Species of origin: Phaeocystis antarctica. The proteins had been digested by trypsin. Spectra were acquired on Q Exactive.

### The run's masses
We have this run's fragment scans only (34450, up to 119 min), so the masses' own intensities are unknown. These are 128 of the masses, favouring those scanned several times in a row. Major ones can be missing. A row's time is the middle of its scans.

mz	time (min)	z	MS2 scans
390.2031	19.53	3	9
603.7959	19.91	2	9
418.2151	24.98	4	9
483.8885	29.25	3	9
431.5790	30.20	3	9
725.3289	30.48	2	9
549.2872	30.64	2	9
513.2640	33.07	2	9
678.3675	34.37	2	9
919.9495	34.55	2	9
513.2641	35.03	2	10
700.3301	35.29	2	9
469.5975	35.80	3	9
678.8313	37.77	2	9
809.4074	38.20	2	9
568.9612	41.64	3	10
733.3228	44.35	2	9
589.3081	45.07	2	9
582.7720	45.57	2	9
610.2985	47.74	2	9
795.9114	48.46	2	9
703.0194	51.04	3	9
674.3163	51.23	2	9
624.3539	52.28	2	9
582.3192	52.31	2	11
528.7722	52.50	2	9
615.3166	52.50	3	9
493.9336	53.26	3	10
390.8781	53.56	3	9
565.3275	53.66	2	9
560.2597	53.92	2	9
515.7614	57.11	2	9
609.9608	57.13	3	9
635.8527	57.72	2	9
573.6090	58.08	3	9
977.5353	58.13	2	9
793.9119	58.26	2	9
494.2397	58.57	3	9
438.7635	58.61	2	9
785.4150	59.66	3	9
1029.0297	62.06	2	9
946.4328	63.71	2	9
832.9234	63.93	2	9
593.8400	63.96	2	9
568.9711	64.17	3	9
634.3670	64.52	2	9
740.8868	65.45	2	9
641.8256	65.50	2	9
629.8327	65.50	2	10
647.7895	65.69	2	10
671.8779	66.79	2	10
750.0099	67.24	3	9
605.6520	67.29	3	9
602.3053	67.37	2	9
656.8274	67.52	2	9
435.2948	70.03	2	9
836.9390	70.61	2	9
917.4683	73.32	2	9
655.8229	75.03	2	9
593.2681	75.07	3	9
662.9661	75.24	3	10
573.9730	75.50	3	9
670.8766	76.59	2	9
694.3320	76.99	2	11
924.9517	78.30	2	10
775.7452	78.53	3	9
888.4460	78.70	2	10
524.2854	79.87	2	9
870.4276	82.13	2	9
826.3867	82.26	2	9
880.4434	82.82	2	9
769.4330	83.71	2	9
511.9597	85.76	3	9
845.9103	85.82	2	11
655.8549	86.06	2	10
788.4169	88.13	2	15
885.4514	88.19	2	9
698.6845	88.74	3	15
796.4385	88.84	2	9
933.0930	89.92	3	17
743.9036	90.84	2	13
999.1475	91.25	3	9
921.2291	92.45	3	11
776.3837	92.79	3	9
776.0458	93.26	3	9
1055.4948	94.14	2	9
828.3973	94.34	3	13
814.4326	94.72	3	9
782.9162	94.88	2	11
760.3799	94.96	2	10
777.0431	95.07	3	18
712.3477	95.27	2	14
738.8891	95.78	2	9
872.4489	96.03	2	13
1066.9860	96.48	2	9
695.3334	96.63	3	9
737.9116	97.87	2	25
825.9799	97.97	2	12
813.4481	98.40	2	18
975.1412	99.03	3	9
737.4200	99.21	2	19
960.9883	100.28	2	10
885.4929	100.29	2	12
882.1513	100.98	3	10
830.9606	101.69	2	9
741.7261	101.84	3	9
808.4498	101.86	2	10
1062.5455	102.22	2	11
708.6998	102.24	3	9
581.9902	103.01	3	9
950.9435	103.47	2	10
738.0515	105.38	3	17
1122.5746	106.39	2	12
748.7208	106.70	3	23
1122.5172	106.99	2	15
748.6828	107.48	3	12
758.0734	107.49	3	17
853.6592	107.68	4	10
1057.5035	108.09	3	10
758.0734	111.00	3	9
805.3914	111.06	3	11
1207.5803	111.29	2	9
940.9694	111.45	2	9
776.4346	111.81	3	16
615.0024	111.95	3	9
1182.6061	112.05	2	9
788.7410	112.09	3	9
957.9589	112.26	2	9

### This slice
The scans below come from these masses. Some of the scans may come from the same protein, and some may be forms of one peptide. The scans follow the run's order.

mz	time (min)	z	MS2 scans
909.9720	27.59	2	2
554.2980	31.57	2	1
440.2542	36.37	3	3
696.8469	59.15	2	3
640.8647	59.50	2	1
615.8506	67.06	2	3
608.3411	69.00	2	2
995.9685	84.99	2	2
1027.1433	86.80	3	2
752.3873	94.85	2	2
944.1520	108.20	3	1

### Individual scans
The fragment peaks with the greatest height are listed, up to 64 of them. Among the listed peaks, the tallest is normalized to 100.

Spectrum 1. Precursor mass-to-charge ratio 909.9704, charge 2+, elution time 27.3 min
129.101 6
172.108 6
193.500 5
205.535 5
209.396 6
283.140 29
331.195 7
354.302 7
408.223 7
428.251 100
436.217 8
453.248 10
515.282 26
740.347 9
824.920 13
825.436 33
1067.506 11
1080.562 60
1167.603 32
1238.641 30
Fragment annotation: y_4 428.251; y_12 1080.562; y_9 825.436; y_13 1167.603; y_14 1238.641; internal PGQ 283.140; y_5 515.282; y_18(2+) 824.920; b_5 453.248; b_5-NH3 436.217; y_3 331.195; y_1-H2O 129.101
Sequences that fit:
1) LGPGQQASPASPAAASPPSK (90%)

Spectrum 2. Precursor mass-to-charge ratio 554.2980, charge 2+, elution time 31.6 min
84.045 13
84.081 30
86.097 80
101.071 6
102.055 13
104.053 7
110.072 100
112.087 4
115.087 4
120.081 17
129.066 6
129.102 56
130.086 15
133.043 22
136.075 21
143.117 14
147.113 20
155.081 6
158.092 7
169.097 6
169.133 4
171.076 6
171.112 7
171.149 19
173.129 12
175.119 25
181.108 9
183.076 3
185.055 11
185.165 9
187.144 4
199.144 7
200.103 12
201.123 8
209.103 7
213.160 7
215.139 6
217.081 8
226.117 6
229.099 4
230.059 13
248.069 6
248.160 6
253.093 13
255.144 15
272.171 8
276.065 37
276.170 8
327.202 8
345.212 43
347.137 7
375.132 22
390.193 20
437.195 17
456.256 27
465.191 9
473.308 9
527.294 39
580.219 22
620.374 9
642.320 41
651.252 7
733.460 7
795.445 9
Fragment annotation: immonium L/I 86.097; y_1-H2O 129.102; y_3 345.212; b_2 276.065; immonium K-NH3 84.081; b_3 375.132; a_1 133.043; y_1 147.113; immonium F 120.081; y_1-NH3 130.086; y_5 620.374; y_4 473.308; y_3-H2O 327.202; y_6 733.460; a_3 347.137; a_2 248.069; y_2 248.160
Sequences that fit:
1) C(+57.02)DVLFKPTK (99%)

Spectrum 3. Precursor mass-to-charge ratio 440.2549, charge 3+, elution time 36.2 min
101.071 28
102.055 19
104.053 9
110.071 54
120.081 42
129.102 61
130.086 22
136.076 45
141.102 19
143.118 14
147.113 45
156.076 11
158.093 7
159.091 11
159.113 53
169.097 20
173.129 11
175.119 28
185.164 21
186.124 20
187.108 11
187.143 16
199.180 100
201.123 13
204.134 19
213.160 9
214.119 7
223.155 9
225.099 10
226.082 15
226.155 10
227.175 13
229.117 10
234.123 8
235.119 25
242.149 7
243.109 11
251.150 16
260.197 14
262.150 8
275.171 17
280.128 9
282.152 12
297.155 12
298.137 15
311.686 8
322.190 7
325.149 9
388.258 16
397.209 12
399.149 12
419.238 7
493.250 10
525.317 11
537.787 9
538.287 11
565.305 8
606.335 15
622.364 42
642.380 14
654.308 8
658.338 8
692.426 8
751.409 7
Fragment annotation: a_2 199.180; y_1-H2O 129.102; immonium H 110.071; y_1 147.113; y_6 622.364; immonium Q 101.071; y_1-NH3 130.086; y_2-H2O 186.124; y_2 204.134; immonium E 102.055; y_3 275.171; y_4 388.258; b_2 227.175; y_10-H2O(2+) iso1 538.287; y_5 525.317; y_2-NH3 187.108; y_10-H2O(2+) 537.787; y_6(2+) 311.686; y_7 751.409; internal PHLA 419.238; internal LAG 242.149
Sequences that fit:
1) LIQNVEPHLAGK (99%)

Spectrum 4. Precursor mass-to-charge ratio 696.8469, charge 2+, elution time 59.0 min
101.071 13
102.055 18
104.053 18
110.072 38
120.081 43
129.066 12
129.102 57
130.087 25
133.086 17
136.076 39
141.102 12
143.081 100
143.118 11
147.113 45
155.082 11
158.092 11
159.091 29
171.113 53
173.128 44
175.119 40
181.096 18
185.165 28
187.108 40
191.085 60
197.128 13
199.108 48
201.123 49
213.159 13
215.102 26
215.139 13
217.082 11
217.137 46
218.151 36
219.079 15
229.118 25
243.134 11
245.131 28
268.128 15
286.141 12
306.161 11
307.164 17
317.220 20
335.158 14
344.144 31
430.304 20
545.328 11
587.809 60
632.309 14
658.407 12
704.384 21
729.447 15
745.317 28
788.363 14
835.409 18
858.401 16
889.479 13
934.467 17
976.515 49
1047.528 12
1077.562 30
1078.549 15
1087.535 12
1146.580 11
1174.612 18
Fragment annotation: y_11(2+) 587.809; a_2 191.085; y_1-H2O 129.102; y_9 976.515; y_2-NH3 201.123; y_1 147.113; y_2 218.151; y_10 1077.562; y_1-NH3 130.087; y_3 317.220; y_4 430.304; y_11 1174.612; immonium M 104.053; b_2 219.079; y_7 729.447; internal PTS-H2O 268.128; y_8 889.479; y_6 658.407; internal PTS 286.141; y_5 545.328
Sequences that fit:
1) SMPTSC(+57.02)ALDIVAK (99%)

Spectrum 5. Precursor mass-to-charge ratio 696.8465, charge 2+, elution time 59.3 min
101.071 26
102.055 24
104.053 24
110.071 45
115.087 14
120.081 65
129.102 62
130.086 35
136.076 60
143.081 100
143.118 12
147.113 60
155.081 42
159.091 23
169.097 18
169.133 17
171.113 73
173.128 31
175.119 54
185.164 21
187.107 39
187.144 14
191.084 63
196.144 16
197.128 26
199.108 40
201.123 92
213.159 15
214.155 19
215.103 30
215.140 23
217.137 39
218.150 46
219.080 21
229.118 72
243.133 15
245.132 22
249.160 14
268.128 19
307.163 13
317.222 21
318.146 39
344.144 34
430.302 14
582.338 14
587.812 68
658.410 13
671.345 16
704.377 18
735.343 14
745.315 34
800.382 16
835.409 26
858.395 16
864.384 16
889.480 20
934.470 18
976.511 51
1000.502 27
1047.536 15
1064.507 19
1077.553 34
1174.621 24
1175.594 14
The same precursor as scan 4 and at about the same time. The peaks in common include scan 4's y_3, y_4, y_6, y_8, y_9, y_10, y_11 and y_11(2+).
Fragment annotation: y_2-NH3 201.123; y_11(2+) 587.812; a_2 191.084; y_1-H2O 129.102; y_1 147.113; y_9 976.511; y_2 218.150; y_1-NH3 130.086; y_10 1077.553; y_11 1174.621; immonium M 104.053; b_2 219.080; y_3 317.222; y_8 889.480; y_4 430.302; y_6 658.410
Sequences that fit:
1) SMPTSC(+57.02)ALDIVAK (99%)

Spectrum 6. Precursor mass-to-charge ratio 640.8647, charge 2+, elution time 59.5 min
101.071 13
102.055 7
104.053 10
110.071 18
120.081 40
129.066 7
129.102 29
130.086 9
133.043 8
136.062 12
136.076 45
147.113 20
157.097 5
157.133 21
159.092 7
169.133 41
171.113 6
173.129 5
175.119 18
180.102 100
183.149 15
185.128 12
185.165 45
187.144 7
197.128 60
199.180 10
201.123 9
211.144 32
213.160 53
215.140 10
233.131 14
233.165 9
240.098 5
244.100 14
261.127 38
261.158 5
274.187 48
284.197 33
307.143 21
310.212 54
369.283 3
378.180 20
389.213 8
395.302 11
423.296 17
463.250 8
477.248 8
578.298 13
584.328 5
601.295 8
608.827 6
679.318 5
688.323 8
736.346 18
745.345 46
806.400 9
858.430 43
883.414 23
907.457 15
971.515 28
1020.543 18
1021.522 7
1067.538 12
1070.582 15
Fragment annotation: b_3 310.212; y_2 274.187; y_7 745.345; y_8 858.430; internal ILG 284.197; b_2 211.144; y_9 971.515; y_1 175.119; b_4 423.296; a_2 183.149; y_10 1070.582; a_4 395.302; y_3 389.213; y_6 688.323; y_5 601.295
Sequences that fit:
1) IPVILGSPDDVR (99%)

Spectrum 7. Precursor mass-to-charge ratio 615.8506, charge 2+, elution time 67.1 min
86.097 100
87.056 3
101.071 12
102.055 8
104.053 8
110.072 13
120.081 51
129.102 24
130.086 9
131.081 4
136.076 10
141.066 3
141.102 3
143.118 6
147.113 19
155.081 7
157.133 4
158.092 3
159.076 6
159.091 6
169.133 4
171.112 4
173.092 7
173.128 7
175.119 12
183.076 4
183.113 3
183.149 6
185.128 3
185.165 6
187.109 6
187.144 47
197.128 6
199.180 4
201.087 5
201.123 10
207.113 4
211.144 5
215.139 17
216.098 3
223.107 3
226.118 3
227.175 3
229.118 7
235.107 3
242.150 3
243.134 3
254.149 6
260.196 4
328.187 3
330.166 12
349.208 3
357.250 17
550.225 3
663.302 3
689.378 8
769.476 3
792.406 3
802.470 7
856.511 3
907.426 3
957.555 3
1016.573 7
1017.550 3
Fragment annotation: immonium L/I 86.097; a_2 187.144; y_1-H2O 129.102; y_1 147.113; b_2 215.139; b_3 330.166; internal LD-CO 201.123; y_1-NH3 130.086; y_6 689.378; y_7 802.470; internal LD 229.118; b_2-H2O 197.128; y_2 260.196; immonium N 87.056; internal LDV 328.187; internal TN 216.098
Sequences that fit:
1) TLDVITNDVLK (99%)

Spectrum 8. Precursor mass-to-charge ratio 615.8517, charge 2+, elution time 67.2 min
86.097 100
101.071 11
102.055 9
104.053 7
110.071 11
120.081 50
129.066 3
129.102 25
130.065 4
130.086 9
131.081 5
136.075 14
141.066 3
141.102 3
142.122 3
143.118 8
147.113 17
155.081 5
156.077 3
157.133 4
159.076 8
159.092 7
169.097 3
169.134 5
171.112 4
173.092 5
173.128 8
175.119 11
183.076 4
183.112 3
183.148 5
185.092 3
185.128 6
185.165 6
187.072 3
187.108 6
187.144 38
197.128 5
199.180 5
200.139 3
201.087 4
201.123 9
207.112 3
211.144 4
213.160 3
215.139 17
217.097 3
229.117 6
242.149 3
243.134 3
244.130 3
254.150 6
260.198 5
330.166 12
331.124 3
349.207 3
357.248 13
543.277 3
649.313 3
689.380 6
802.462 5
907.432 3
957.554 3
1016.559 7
Same precursor as scan 7 and at about the same time. Recurring here: scan 7's b_2, b_3, y_1, y_2, y_6 and y_7.
Fragment annotation: immonium L/I 86.097; a_2 187.144; y_1-H2O 129.102; b_2 215.139; y_1 147.113; b_3 330.166; y_1-NH3 130.086; y_9 1016.559; y_6 689.380; y_7 802.462; b_2-H2O 197.128; y_2 260.198; internal TND 331.124
Sequences that fit:
1) TLDVITNDVLK (99%)

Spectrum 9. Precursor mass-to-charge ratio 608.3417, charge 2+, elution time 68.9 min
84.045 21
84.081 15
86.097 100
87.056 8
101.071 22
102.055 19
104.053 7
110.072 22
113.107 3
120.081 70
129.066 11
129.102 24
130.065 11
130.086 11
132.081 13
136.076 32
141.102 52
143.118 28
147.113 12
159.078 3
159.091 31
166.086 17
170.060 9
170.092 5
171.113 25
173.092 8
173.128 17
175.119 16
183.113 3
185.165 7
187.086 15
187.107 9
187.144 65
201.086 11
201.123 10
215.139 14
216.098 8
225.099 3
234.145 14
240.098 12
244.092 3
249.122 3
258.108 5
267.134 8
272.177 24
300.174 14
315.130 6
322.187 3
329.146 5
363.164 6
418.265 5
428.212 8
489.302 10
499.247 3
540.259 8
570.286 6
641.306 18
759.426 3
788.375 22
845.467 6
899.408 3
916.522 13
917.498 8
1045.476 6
Fragment annotation: immonium L/I 86.097; immonium W 159.091; a_2 272.177; y_1-H2O 129.102; immonium Q 101.071; immonium Q-NH3 84.045; immonium K-NH3 84.081; b_2 300.174; y_2 234.145; y_1 147.113; y_1-NH3 130.086; y_5 489.302; internal ADQ 315.130; y_8 845.467; y_4 418.265
Sequences that fit:
1) LWADQIAAISK (99%)
Another precursor seems to contribute: VAEQFTAM(+15.99)FR (2+, m/z 608.29): b_2 171.113; y_1 175.119; y_2 322.187; b_4 428.212; y_4 540.259; y_5 641.306; y_6 788.375; y_8 1045.476

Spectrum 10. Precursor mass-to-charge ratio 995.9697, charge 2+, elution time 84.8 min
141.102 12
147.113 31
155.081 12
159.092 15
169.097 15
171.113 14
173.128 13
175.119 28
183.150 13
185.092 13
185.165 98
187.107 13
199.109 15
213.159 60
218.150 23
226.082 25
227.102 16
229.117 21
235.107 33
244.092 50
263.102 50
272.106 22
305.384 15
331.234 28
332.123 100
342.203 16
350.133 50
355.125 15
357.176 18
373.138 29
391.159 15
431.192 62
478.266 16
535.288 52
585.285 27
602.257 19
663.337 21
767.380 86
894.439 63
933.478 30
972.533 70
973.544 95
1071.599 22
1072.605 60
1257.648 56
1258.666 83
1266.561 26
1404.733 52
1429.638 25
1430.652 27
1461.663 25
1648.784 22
Fragment annotation: b_3-H2O 332.123; b_4-H2O 431.192; y_5 535.288; b_2 263.102; b_3 350.133; a_2 235.107; y_1 147.113; y_9 933.478; y_13 iso1 1430.652; y_13 1429.638; y_2 218.150; y_4 478.266
Sequences that fit:
1) DFSVIYDSMNGVQGPYAK (99%)

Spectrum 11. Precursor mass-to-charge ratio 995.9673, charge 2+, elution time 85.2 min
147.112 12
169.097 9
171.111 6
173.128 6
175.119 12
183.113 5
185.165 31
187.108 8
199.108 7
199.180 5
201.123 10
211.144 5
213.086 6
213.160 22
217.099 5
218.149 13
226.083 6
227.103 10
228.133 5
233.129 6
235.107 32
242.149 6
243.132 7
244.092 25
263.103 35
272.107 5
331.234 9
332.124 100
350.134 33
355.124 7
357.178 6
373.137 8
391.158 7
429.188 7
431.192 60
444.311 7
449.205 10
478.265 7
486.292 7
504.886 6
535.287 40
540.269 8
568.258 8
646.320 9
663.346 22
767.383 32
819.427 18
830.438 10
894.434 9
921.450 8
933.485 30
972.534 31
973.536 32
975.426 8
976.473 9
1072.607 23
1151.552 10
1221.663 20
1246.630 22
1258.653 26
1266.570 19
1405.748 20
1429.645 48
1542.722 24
The same precursor as scan 10 and at about the same time. Recurring here: scan 10's b_2, b_3, y_1, y_2, y_4, y_5, y_9 and y_13.
Fragment annotation: b_3-H2O 332.124; b_4-H2O 431.192; y_13 1429.645; y_5 535.287; b_2 263.103; b_3 350.134; a_2 235.107; internal VI-CO 185.165; y_9 933.485; y_14 1542.722; y_6 663.346; internal VI 213.160; y_12 1266.570; y_8 819.427; y_2 218.149; y_1 147.112; y_2-NH3 201.123; y_11 1151.552; b_4 449.205; internal SV-H2O 169.097; y_6-NH3 646.320; internal SV 187.108; y_4 478.265; internal VQ 228.133
Sequences that fit:
1) DFSVIYDSMNGVQGPYAK (99%)

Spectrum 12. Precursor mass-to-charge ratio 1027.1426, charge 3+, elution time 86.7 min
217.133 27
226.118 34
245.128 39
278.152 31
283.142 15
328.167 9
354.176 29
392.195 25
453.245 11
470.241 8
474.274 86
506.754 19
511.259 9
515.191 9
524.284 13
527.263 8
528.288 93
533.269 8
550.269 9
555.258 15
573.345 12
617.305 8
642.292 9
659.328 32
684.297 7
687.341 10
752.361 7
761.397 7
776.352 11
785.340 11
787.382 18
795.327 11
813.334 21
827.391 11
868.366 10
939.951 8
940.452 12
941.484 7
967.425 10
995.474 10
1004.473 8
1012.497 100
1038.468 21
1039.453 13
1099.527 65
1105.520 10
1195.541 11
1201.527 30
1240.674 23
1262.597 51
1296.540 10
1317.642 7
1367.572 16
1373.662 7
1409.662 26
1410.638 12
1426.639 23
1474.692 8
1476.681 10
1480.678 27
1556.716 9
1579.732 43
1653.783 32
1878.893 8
Fragment annotation: y_8 1012.497; y_4 528.288; y_9 1099.527; y_10 1262.597; internal PF 245.128; internal PQ 226.118; y_13 1653.783; y_5 659.328; b_13 1201.527; internal PQQ 354.176; internal PF-CO 217.133; y_11 1409.662; internal PFF 392.195; b_16 1426.639; b_12 1038.468; y_8(2+) 506.754; y_6 787.382; internal PGQ 283.142; internal PFFY 555.258; internal PGQAVA 524.284; y_16(2+) iso1 940.452; y_13(2+) 827.391; internal PGQAV 453.245; b_11 967.425; y_8-NH3 995.474; b_10 868.366; internal PFFYS 642.292; y_4-NH3 511.259; y_9(2+) 550.269; b_6 515.191; y_12 1556.716; internal PGAPFF 617.305; y_16(2+) 939.951; internal PGAPF 470.241; y_16 1878.893
Sequences that fit:
1) GPDGGMPGQAVAYPGAPFFYSPQQMPQQR (99%)

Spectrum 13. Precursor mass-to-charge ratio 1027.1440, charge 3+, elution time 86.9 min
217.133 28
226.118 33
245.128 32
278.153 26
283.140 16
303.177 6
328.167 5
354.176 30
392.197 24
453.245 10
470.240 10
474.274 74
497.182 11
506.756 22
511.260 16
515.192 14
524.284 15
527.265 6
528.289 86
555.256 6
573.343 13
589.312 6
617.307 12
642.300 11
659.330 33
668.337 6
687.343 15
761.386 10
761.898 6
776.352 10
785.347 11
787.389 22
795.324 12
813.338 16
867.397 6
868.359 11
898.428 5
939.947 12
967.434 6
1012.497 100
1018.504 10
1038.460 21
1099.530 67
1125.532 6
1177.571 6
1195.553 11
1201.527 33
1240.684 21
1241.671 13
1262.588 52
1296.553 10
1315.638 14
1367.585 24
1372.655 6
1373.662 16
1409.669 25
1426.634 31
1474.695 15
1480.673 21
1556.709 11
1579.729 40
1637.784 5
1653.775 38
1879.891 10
The same precursor as scan 12 and at about the same time. The peaks in common include scan 12's y_8, y_8(2+), y_9, y_10, y_11, y_12, y_13 and y_16(2+).
Fragment annotation: y_8 1012.497; y_4 528.289; y_9 1099.530; y_10 1262.588; y_13 1653.775; y_5 659.330; b_13 1201.527; internal PQ 226.118; internal PF 245.128; b_16 1426.634; internal PQQ 354.176; internal PF-CO 217.133; y_11 1409.669; internal PFF 392.197; y_8(2+) 506.756; y_6 787.389; b_12 1038.460; internal PGQ 283.140; y_4-NH3 511.260; internal PGQAVA 524.284; b_6 515.192; y_16(2+) 939.947; internal PGAPFF 617.307; b_6-H2O 497.182; y_12 1556.709; y_5-NH3 642.300; b_10 868.359; internal PGQAV 453.245; internal PGAPF 470.240; internal PFFY 555.256; b_11 967.434; y_2 303.177; y_7-NH3 898.428
Sequences that fit:
1) GPDGGMPGQAVAYPGAPFFYSPQQMPQQR (99%)

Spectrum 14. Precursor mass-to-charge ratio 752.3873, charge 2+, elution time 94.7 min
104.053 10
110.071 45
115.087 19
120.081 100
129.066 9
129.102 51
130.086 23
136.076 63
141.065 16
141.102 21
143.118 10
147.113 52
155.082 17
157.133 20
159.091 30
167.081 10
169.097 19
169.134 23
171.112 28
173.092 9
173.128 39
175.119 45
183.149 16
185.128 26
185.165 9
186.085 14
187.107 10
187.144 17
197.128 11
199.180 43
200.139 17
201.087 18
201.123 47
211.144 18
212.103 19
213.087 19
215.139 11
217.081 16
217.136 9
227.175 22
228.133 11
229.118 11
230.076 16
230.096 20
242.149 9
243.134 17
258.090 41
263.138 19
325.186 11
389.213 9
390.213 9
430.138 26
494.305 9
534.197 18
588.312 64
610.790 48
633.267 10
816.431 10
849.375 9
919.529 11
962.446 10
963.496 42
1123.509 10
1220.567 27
Fragment annotation: immonium F 120.081; y_5 588.312; y_1 147.113; y_1-H2O 129.102; y_10(2+) 610.790; y_8 963.496; immonium W 159.091; b_2 171.112; y_10 1220.567; y_1-NH3 130.086; internal PC(+57.02)FE 534.197; internal PC(+57.02)FEV 633.267; y_7 816.431; a_2 143.118; y_3 390.213
Sequences that fit:
1) LGIPC(+57.02)FEVPTGWK (99%)

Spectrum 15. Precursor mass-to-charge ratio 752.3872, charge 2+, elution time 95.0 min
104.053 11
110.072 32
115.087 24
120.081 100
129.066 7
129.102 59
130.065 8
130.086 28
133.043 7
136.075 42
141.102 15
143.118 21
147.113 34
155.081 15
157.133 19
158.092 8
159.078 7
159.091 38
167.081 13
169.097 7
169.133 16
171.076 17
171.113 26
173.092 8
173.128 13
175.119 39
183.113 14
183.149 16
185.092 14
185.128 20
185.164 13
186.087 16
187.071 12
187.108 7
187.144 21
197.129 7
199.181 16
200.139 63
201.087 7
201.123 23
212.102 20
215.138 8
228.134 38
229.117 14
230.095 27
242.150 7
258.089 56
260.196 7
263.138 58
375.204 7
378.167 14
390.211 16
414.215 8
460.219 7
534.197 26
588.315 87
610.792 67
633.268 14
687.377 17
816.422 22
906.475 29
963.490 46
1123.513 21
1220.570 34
The same precursor as scan 14 and at about the same time. The peaks in common include scan 14's b_2, y_1, y_3, y_5, y_7, y_8, y_10 and y_10(2+).
Fragment annotation: immonium F 120.081; y_5 588.315; y_10(2+) 610.792; y_1-H2O 129.102; y_8 963.490; immonium W 159.091; y_10 1220.570; y_1 147.113; y_1-NH3 130.086; b_2 171.113; internal PC(+57.02)FE 534.197; y_7 816.422; a_2 143.118; y_9 1123.513; y_6 687.377; y_3 390.211; internal PC(+57.02)FEV 633.268; immonium C(cam) 133.043
Sequences that fit:
1) LGIPC(+57.02)FEVPTGWK (99%)

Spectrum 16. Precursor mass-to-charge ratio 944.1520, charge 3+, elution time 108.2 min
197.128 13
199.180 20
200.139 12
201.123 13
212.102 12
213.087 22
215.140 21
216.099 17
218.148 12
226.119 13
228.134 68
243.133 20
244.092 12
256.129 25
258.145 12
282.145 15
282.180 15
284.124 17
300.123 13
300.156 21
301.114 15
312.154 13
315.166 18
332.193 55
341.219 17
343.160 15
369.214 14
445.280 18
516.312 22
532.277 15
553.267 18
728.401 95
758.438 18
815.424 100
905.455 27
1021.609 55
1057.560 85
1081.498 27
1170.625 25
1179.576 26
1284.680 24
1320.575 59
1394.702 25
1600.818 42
Fragment annotation: y_8 815.424; y_7 728.401; y_10 1057.560; internal LN 228.134; b_12 1320.575; y_3 332.193; b_8 905.455; y_11 1170.625; y_12 1284.680; y_5 516.312; internal PD 213.087; b_2 215.140; internal GEL 300.156; internal LE 243.133; y_4 445.280; y_3-NH3 315.166; internal PDA 284.124; internal LLN 341.219; b_5 532.277; internal NGE 301.114; internal GEL-H2O 282.145; y_2-NH3 201.123; b_2-H2O 197.128; y_2-H2O 200.139; y_2 218.148
Sequences that fit:
1) ITGM(+15.99)LLEMDNGELLNLLESPDALNAK (85%)

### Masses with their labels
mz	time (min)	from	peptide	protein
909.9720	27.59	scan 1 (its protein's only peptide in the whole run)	LGPGQQASPASPAAASPPSK	Serine/threonine-protein phosphatase (A0A7S0DZG5) (rests on one peptide)
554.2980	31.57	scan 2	C(+57.02)DVLFKPTK	Uncharacterized protein (A0A7S0HD12)
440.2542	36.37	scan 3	LIQNVEPHLAGK	Polyadenylate-binding protein (A0A7S0ETD6)
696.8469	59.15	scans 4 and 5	SMPTSC(+57.02)ALDIVAK	phosphoglucomutase (alpha-D-glucose-1,6-bisphosphate-dependent) (A0A7S0EQS2)
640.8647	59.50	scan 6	IPVILGSPDDVR	fructose-bisphosphatase (A0A7S0HLS7)
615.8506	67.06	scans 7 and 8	TLDVITNDVLK	fructose-bisphosphatase (A0A7S0HLS7)
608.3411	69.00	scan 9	LWADQIAAISK	Uncharacterized protein (A0A7S0HD12)
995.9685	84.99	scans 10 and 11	DFSVIYDSMNGVQGPYAK	phosphoglucomutase (alpha-D-glucose-1,6-bisphosphate-dependent) (A0A7S0EQS2)
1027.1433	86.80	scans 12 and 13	GPDGGMPGQAVAYPGAPFFYSPQQMPQQR	Polyadenylate-binding protein (A0A7S0ETD6)
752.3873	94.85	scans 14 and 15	LGIPC(+57.02)FEVPTGWK	phosphoglucomutase (alpha-D-glucose-1,6-bisphosphate-dependent) (A0A7S0EQS2)
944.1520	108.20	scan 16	ITGM(+15.99)LLEMDNGELLNLLESPDALNAK	Polyadenylate-binding protein (A0A7S0ETD6)

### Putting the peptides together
- Scans 2 and 9: 2 peptides of Uncharacterized protein (PANT1444_LOCUS1863, A0A7S0HD12). These scans cover residues 109-119 and 144-152 of its 218 residues.
- Scans 3, 12, 13 and 16: 3 peptides of Polyadenylate-binding protein (PANT1444_LOCUS11531, A0A7S0ETD6). These scans cover residues 341-369 and 509-546 of its 572 residues.
- Scans 4, 5, 10, 11, 14 and 15: 3 peptides of phosphoglucomutase (alpha-D-glucose-1,6-bisphosphate-dependent) (PANT1444_LOCUS11962, A0A7S0EQS2). These scans cover residues 218-235, 352-364 and 366-378 of its 603 residues.
- Scans 6, 7 and 8: 2 peptides of fructose-bisphosphatase (PANT1444_LOCUS8396, A0A7S0HLS7). These scans cover residues 126-136 and 408-419 of its 496 residues.